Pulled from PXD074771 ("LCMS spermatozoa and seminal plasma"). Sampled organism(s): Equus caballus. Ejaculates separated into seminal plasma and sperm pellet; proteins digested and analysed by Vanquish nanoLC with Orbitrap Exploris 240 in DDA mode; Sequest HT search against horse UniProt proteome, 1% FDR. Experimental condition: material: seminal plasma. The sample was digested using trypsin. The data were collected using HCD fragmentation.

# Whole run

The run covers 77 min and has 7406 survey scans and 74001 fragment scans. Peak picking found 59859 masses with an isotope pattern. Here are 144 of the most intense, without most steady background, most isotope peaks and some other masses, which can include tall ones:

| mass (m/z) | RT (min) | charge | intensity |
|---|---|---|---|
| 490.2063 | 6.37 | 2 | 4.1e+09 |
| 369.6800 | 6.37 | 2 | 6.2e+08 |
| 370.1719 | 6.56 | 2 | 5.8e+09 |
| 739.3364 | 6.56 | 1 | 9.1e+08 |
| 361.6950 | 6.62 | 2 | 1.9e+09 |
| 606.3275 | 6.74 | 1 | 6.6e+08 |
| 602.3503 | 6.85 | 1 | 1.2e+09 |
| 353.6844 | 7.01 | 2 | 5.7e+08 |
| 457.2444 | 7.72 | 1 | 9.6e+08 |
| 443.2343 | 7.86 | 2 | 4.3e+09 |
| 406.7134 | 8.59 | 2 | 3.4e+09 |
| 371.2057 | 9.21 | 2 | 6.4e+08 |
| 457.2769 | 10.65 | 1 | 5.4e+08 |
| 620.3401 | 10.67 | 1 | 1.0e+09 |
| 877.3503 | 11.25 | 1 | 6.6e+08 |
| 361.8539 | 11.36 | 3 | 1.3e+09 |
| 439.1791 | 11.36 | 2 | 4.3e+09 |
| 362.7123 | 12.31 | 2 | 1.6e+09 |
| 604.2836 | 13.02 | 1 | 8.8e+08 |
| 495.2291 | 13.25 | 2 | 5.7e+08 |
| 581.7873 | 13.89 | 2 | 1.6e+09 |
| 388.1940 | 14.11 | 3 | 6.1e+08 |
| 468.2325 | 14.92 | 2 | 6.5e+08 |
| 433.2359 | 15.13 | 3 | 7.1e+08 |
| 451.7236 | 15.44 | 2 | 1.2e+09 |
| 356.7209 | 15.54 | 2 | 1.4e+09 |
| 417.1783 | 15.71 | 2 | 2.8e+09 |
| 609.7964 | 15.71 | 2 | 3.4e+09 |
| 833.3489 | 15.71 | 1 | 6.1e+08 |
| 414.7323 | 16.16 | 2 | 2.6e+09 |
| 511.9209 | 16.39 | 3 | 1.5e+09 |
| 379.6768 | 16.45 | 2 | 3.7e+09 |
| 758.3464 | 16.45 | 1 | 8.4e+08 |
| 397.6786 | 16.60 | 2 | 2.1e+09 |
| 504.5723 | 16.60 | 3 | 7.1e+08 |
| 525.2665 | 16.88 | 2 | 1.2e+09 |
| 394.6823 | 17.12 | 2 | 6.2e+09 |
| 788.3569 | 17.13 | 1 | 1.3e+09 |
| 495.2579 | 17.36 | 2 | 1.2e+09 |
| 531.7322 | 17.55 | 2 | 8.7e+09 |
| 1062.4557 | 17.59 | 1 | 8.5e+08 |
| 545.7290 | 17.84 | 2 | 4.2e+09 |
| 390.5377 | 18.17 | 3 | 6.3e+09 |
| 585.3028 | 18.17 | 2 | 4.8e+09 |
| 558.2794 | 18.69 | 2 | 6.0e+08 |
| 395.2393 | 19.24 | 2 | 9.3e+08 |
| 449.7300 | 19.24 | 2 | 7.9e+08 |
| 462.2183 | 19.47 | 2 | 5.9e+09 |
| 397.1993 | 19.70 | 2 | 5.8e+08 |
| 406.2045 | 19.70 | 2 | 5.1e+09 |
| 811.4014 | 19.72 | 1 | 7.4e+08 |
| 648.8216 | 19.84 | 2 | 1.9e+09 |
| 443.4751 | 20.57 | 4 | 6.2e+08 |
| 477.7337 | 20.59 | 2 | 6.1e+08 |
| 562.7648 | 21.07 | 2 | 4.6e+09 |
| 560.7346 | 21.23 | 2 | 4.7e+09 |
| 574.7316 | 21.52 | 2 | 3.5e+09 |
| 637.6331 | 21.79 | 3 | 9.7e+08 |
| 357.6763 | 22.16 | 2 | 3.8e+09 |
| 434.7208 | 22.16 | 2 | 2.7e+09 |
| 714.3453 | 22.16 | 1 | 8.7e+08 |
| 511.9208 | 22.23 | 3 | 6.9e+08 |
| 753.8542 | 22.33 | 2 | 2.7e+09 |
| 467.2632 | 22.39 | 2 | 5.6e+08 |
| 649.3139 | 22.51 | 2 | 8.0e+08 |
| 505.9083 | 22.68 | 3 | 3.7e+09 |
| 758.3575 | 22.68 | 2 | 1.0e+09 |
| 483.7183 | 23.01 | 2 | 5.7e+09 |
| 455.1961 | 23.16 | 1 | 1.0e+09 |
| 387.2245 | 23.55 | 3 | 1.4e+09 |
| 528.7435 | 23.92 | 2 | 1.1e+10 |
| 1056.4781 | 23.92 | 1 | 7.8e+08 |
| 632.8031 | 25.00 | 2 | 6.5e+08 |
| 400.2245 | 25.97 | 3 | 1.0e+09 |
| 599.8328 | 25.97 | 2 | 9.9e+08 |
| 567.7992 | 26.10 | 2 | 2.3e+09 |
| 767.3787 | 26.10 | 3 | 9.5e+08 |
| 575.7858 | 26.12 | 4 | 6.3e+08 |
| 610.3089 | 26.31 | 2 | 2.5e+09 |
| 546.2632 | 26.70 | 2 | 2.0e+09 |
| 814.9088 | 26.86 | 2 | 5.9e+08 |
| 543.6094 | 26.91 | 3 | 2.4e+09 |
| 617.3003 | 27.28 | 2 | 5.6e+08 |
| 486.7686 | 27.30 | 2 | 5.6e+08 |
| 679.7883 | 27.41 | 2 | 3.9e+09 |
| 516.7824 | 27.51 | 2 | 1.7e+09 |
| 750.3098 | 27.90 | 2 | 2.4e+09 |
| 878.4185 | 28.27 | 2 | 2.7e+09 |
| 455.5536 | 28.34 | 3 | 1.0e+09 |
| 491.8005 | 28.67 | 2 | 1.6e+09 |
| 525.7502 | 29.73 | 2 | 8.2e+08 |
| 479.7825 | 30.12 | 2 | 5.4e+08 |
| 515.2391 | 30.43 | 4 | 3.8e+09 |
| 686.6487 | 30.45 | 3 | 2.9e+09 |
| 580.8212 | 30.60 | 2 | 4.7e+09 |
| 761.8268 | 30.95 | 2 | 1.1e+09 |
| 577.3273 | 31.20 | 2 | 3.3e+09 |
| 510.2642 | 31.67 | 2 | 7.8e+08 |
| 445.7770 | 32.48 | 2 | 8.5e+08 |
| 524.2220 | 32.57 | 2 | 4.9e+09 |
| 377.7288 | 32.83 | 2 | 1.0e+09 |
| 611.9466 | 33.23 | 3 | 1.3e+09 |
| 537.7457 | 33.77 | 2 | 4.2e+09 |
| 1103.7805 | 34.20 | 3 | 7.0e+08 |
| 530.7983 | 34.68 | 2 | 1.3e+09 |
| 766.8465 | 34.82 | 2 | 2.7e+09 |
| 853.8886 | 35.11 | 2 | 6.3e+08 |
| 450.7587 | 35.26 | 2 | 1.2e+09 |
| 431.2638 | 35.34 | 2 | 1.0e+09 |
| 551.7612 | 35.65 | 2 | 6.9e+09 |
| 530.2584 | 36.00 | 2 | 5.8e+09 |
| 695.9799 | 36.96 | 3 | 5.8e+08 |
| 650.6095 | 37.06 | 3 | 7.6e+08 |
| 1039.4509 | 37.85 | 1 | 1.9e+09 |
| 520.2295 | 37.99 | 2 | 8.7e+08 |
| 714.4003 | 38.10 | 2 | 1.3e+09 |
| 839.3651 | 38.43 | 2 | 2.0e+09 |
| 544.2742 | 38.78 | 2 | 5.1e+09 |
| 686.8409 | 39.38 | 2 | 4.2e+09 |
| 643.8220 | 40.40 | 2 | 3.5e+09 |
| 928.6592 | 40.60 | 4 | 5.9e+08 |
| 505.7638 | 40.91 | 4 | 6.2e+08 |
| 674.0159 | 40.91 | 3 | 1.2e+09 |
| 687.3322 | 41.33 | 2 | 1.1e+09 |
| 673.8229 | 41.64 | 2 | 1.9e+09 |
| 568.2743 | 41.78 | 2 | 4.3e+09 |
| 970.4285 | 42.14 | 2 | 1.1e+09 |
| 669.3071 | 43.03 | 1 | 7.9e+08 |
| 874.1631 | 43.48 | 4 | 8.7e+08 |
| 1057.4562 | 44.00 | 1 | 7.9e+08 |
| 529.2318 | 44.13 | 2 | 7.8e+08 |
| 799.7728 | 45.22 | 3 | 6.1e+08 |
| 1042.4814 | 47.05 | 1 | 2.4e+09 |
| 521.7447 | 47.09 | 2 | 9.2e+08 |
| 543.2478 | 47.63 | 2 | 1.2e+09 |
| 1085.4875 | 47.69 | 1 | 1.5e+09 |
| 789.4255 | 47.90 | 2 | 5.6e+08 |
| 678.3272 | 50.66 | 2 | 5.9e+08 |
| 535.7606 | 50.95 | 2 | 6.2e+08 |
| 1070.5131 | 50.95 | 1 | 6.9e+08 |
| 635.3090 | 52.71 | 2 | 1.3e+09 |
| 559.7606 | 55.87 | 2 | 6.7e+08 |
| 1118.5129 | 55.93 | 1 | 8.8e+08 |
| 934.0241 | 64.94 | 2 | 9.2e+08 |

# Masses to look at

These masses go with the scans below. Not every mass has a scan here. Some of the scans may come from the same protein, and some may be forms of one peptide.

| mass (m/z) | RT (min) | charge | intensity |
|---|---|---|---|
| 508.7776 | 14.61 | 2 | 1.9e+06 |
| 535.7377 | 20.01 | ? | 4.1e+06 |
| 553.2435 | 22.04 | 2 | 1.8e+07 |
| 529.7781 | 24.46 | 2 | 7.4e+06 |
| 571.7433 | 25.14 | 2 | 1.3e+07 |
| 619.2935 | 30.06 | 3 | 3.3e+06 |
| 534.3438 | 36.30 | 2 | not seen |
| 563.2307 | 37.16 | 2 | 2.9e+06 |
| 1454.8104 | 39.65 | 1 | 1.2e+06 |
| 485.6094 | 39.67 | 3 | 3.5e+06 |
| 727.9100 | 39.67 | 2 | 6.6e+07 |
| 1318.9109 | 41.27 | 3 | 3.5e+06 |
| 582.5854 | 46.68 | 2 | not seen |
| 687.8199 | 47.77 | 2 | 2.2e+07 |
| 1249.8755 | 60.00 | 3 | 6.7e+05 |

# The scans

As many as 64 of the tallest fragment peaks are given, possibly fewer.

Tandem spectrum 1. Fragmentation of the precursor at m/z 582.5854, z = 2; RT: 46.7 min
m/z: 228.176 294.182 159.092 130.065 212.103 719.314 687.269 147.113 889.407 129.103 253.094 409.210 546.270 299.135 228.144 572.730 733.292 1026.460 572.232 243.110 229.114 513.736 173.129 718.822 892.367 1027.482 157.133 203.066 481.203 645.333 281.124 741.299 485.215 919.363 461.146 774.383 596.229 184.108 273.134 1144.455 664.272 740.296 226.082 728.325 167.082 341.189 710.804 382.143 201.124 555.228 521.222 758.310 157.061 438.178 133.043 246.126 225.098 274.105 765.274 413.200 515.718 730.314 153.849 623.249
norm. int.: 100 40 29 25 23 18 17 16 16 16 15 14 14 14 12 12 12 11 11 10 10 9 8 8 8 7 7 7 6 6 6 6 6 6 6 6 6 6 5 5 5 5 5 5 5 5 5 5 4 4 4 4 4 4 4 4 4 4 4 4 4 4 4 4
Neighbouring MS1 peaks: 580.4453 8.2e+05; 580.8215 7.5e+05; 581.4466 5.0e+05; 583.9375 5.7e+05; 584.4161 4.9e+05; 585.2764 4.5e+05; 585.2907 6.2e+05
Interpreted peaks: -
Likeliest peptide: no reliable match

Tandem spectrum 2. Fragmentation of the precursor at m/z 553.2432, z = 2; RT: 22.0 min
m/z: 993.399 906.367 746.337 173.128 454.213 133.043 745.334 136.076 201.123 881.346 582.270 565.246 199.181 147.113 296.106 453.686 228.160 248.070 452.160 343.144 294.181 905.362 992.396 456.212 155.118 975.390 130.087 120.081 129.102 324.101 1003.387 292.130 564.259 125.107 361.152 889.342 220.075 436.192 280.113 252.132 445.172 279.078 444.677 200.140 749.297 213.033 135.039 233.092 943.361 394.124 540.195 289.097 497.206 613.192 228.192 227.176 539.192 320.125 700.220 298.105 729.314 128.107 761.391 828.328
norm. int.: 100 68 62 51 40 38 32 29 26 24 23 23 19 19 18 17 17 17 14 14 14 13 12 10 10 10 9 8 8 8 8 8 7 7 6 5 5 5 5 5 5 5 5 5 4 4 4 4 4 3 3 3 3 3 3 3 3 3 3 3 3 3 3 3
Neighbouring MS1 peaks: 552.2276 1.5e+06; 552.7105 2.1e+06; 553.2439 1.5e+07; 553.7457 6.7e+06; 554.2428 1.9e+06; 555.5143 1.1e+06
Interpreted peaks: 147.113 y1, 294.181 y2, 454.213 y3, 582.270 y4, 745.334 y5, 905.362 y6, 992.396 y7, 201.123 b2, 361.152 b3, 129.102 y1-18, 130.087 y1-17, 564.259 y4-18, 565.246 y4-17, 444.677 y6-17(2+), 343.144 b3-18, 173.128 a2, 452.160 int(C(cam)YQ), 539.192 int(SC(cam)YQ), 120.081 immonium F, 133.043 immonium C(cam), 136.076 immonium Y
Likeliest peptide: LSC(cam)YQC(cam)FK, confident, 99%
Protein: Lymphocyte antigen 6 family member L (LY6L, A0A5F5PF29)

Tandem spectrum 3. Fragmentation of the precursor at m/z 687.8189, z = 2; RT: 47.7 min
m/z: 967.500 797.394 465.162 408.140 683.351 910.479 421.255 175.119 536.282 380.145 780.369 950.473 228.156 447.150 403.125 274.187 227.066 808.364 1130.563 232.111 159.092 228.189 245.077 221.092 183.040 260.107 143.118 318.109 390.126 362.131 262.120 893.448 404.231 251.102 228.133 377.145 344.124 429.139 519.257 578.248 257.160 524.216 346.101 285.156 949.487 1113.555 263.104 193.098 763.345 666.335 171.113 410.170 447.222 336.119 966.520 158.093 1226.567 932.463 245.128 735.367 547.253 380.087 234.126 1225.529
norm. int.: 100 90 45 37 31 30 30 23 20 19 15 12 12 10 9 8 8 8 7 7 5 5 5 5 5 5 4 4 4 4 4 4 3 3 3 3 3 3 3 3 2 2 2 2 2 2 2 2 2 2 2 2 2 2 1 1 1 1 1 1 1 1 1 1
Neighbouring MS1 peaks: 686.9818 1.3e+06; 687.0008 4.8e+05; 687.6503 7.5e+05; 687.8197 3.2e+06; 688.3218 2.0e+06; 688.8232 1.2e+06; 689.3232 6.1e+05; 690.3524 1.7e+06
Interpreted peaks: -
Likeliest peptide: unknown

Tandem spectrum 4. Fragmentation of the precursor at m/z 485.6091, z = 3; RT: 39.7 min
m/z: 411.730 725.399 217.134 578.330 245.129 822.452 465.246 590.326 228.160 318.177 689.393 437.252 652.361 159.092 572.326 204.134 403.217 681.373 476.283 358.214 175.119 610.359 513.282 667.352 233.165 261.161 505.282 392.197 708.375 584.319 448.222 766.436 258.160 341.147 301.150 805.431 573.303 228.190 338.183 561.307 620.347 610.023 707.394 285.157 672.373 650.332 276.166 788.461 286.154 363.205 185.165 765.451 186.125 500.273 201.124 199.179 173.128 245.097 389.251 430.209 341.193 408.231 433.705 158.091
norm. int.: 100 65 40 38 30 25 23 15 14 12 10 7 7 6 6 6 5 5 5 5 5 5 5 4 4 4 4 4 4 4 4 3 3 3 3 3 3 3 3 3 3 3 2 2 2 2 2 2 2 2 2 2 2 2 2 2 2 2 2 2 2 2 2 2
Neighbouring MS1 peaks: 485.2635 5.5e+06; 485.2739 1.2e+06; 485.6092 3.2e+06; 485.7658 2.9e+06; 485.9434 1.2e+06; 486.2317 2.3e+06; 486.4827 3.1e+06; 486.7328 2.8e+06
Interpreted peaks: 175.119 y1, 276.166 y2, 389.251 y3, 476.283 y4, 590.326 y5, 689.393 y6, 788.461 y7, 286.154 b2, 513.282 b4, 667.352 b6, 158.091 y1-17, 186.125 y3-18(2+), 573.303 y5-17, 672.373 y6-17, 650.332 b6-17, 258.160 a2, 159.092 immonium W
Likeliest peptide: WVLNPGVVNSITR, confident, 99%
Protein: Lymphocyte antigen 6 family member L (LY6L, A0A5F5PF29)
Likely co-fragmented peptide: FPFLFNGK, charge 2, m/z 485.26; its peaks: 204.134 y2, 245.129 b2, 318.177 y3, 392.197 b3, 465.246 y4, 505.282 b4, 578.330 y5, 725.399 y6, 822.452 y7

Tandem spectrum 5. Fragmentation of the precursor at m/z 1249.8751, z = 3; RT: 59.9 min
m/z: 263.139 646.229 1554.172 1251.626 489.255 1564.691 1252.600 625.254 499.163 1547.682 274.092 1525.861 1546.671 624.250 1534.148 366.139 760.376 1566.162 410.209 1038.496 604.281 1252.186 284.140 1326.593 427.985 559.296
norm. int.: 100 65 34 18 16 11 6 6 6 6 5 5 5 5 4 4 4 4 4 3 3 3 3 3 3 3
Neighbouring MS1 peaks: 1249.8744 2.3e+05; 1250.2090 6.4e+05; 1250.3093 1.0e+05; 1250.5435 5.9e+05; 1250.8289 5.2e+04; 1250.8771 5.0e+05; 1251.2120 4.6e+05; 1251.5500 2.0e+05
Interpreted peaks: -
Likeliest peptide: unidentified

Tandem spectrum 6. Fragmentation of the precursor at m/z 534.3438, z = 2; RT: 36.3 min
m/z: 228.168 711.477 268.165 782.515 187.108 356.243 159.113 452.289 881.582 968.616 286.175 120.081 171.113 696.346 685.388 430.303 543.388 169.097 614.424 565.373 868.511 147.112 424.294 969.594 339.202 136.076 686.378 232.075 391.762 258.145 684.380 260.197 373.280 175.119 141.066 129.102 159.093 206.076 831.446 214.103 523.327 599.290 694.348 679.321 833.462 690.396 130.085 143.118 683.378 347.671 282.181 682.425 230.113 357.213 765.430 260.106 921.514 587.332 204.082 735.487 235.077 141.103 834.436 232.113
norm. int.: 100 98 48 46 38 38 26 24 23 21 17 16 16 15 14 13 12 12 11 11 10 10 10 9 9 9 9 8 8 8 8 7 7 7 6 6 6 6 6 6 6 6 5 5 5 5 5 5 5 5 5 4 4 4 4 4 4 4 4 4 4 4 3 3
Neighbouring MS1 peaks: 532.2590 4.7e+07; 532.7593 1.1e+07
Interpreted peaks: 147.112 y1, 260.197 y2, 373.280 y3, 430.303 y4, 543.388 y5, 614.424 y6, 711.477 y7, 356.243 y7(2+), 782.515 y8, 391.762 y8(2+), 881.582 y9, 968.616 y10, 187.108 b2, 286.175 b3, 357.213 b4, 129.102 y1-18, 130.085 y1-17, 169.097 b2-18, 268.165 b3-18, 339.202 b4-18, 159.113 a2, 143.118 int(VA-28), 171.113 int(VA), 258.145 int(SVA), 282.181 int(PAL), 452.289 int(PALGL), 565.373 int(PALGLI)
Likeliest peptide: VSVAPALGLIK, confident, 99%
Protein: Jacalin-type lectin domain-containing protein (A0A3Q2I8J7)

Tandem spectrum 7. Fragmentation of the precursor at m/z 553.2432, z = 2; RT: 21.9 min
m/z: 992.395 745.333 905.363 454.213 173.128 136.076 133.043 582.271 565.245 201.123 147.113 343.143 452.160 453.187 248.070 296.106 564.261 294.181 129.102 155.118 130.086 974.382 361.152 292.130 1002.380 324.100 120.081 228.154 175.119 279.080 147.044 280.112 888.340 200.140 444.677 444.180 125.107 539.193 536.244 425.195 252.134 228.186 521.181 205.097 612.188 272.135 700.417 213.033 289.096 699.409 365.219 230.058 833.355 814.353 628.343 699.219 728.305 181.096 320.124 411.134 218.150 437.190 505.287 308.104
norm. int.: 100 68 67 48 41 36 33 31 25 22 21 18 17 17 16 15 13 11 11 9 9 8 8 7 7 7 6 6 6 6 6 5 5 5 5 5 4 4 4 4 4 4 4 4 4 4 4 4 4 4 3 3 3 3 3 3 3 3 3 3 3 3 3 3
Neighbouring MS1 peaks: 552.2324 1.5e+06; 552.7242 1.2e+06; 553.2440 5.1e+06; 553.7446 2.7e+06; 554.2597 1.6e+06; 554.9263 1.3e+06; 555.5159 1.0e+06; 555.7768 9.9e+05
The same precursor as scan 2 and at about the same time. Recurring here: scan 2's b3, y1, y2, y3, y4, y5, y6 and y7.
Interpreted peaks: 147.113 y1, 294.181 y2, 454.213 y3, 582.271 y4, 745.333 y5, 905.363 y6, 453.187 y6(2+), 992.395 y7, 201.123 b2, 361.152 b3, 129.102 y1-18, 130.086 y1-17, 437.190 y3-17, 564.261 y4-18, 565.245 y4-17, 728.305 y5-17, 888.340 y6-17, 444.677 y6-17(2+), 974.382 y7-18, 343.143 b3-18, 173.128 a2, 230.058 int(SC(cam)-18), 248.070 int(SC(cam)), 280.112 int(C(cam)F-28), 289.096 int(QC(cam)), 292.130 int(YQ), 296.106 int(C(cam)Y-28), 308.104 int(C(cam)F), 324.100 int(C(cam)Y), 411.134 int(SC(cam)Y), 452.160 int(C(cam)YQ), 539.193 int(SC(cam)YQ), 612.188 int(C(cam)YQC(cam)), 120.081 immonium F, 133.043 immonium C(cam), 136.076 immonium Y
Likeliest peptide: LSC(cam)YQC(cam)FK, confident, 99%
Protein: Lymphocyte antigen 6 family member L (LY6L, A0A5F5PF29)

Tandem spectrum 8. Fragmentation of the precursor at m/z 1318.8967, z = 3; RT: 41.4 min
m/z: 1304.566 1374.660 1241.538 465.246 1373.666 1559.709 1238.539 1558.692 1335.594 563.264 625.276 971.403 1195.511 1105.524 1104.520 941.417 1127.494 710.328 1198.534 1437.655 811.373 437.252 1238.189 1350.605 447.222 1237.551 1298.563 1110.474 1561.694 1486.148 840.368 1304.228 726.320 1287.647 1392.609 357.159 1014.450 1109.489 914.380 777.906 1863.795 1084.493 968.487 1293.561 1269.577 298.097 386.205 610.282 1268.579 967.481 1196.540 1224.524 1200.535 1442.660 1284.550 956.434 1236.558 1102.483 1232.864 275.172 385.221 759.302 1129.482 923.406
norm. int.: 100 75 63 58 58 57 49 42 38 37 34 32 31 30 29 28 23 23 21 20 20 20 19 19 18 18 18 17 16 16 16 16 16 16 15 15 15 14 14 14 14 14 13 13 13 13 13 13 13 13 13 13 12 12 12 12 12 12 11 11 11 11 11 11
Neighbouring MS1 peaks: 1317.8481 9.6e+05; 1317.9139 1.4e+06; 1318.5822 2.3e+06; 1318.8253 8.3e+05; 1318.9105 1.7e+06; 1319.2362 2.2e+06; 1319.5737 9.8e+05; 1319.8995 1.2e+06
Interpreted peaks: -
Likeliest peptide: no confident match

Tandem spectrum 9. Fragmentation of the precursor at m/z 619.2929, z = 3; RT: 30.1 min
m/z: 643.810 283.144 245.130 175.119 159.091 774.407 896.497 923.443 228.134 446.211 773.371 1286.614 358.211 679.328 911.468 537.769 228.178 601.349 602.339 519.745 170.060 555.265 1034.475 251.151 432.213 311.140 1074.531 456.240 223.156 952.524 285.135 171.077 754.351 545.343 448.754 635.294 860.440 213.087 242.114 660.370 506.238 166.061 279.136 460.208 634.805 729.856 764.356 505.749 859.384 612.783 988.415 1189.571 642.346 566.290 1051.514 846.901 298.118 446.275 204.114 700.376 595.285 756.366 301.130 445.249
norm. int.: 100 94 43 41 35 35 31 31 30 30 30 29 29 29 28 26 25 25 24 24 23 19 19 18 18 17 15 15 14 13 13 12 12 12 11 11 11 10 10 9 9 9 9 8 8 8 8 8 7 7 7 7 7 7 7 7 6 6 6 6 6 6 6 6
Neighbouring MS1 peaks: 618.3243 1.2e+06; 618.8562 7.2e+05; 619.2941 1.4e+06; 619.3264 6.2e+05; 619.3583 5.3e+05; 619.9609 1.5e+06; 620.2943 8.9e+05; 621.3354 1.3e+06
Interpreted peaks: 175.119 y1, 446.275 y4, 545.343 y5, 660.370 y6, 774.407 y7, 911.468 y8, 456.240 y8(2+), 1074.531 y9, 537.769 y9(2+), 1189.571 y10, 595.285 y10(2+), 1286.614 y11, 643.810 y11(2+), 679.328 y12(2+), 729.856 y13(2+), 773.371 y14(2+), 846.901 y15(2+), 311.140 b2, 642.346 y6-18, 634.805 y11-18(2+), 635.294 y11-17(2+), 764.356 y14-18(2+), 283.144 a2, 213.087 int(PD), 301.130 int(YH)
Likeliest peptide: YFSTAPDYHNDVTGIR, confident, 99%
Protein: Jacalin-type lectin domain-containing protein (A0A3Q2I8J7)

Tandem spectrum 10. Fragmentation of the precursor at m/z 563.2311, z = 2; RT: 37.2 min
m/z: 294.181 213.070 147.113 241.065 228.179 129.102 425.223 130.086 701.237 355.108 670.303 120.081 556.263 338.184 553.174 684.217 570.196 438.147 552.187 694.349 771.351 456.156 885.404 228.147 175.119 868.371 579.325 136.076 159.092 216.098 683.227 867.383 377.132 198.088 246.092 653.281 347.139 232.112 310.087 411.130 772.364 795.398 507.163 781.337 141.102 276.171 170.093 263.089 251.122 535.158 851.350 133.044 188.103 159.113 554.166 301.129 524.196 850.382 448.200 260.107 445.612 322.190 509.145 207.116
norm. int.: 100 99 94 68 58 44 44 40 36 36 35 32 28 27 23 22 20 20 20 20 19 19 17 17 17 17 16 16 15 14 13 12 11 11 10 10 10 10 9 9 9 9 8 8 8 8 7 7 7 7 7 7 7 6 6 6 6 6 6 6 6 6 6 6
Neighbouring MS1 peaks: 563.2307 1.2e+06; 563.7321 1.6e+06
Interpreted peaks: 147.113 y1, 294.181 y2, 425.223 y3, 556.263 y4, 670.303 y5, 771.351 y6, 885.404 y7, 241.065 b2, 355.108 b3, 456.156 b4, 570.196 b5, 701.237 b6, 129.102 y1-18, 130.086 y1-17, 276.171 y2-18, 653.281 y5-17, 867.383 y7-18, 868.371 y7-17, 438.147 b4-18, 552.187 b5-18, 553.174 b5-17, 683.227 b6-18, 684.217 b6-17, 213.070 a2, 188.103 int(NT-28), 198.088 int(NT-18), 216.098 int(NT), 246.092 int(NM), 263.089 int(MM), 347.139 int(TNM), 377.132 int(NMM), 524.196 int(NMMF), 120.081 immonium F
Likeliest peptide: C(pyrocam)PNTNMMFK, leaning, 75%
Protein: Lymphocyte antigen 6 family member L (LY6L, A0A5F5PF29), if the peptide is right

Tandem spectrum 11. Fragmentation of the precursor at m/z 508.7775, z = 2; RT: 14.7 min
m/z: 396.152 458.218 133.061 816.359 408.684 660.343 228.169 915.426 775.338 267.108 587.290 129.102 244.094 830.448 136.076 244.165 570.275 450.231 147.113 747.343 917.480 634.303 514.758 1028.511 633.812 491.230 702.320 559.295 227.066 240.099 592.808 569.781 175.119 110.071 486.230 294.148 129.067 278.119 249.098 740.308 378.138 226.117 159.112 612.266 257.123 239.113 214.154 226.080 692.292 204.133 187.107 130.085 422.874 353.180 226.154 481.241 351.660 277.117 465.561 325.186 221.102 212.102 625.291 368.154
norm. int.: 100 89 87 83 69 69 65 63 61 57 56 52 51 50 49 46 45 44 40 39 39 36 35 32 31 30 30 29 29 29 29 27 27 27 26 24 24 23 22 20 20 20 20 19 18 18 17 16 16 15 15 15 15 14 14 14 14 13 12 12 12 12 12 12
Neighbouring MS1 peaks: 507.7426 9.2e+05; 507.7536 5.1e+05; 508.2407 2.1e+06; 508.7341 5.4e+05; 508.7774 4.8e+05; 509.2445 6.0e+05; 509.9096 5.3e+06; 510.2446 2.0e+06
Interpreted peaks: 175.119 y1, 559.295 y5, 660.343 y6, 830.448 y8, 917.480 y9, 187.107 b2, 226.117 b3-18, 159.112 a2
Likeliest peptide: VSGLTNAQAR, fairly confident, 90%
Protein: Jacalin-type lectin domain-containing protein (A0A3Q2I8J7)

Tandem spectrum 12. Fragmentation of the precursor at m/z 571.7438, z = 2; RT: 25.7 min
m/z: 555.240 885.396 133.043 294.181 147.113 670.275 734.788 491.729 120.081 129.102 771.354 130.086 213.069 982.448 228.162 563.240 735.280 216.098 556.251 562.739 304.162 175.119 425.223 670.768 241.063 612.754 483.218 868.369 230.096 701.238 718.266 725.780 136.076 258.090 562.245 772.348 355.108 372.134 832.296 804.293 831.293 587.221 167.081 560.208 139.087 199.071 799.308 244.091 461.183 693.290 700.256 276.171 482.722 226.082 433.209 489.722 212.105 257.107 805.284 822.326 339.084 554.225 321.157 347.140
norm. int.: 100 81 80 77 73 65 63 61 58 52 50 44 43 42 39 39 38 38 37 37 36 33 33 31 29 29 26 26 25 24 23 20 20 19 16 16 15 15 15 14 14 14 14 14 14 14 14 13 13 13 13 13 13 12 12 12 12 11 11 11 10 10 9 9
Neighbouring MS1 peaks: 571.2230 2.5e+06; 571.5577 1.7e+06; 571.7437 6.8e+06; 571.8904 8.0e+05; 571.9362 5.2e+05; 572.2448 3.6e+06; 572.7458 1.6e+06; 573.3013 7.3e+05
Interpreted peaks: 147.113 y1, 294.181 y2, 425.223 y3, 771.354 y6, 885.396 y7, 982.448 y8, 491.729 y8(2+), 258.090 b2, 372.134 b3, 587.221 b5, 718.266 b6, 129.102 y1-18, 130.086 y1-17, 276.171 y2-18, 868.369 y7-17, 482.722 y8-18(2+), 483.218 y8-17(2+), 355.108 b3-17, 700.256 b6-18, 701.238 b6-17, 831.293 b7-18, 133.043 a1, 230.096 a2, 562.739 precursor-18(2+), 212.105 int(PN), 216.098 int(NT), 347.140 int(TNM), 461.183 int(NTNM), 120.081 immonium F, 563.240 precursor-18(2+) M+1, 832.296 b7-18 M+1
Likeliest peptide: C(cam)PNTNMMFK, confident, 99%
Protein: Lymphocyte antigen 6 family member L (LY6L, A0A5F5PF29)

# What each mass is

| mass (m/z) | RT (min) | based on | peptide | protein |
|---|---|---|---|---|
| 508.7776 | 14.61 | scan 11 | VSGLTNAQAR | Jacalin-type lectin domain-containing protein (A0A3Q2I8J7) |
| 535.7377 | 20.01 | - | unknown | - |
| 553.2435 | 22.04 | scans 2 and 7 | LSC(cam)YQC(cam)FK | LY6L |
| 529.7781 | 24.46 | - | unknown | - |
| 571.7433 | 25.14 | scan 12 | C(cam)PNTNMMFK | LY6L |
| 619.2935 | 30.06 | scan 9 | YFSTAPDYHNDVTGIR | Jacalin-type lectin domain-containing protein (A0A3Q2I8J7) |
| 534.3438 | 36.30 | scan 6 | VSVAPALGLIK | Jacalin-type lectin domain-containing protein (A0A3Q2I8J7) |
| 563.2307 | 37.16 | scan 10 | C(pyrocam)PNTNMMFK (uncertain) | LY6L, if the peptide is right |
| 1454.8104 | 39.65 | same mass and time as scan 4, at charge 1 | WVLNPGVVNSITR | LY6L |
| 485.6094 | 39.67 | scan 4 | WVLNPGVVNSITR | LY6L |
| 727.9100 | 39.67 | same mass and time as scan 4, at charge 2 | WVLNPGVVNSITR | LY6L |
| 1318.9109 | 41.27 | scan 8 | unknown | - |
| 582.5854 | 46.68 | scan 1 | unknown | - |
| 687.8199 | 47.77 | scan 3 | unknown | - |
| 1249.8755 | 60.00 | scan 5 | unknown | - |

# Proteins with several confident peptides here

- Scans 2, 4, 7 and 12: 3 peptides of Lymphocyte antigen 6 family member L (LY6L, A0A5F5PF29). These scans cover residues 28-35 and 78-99 of its 137 residues. Scan 10 may belong here too.
- Scans 6, 9 and 11: 3 peptides of Jacalin-type lectin domain-containing protein (A0A3Q2I8J7). These scans cover residues 73-99 and 200-209 of its 216 residues.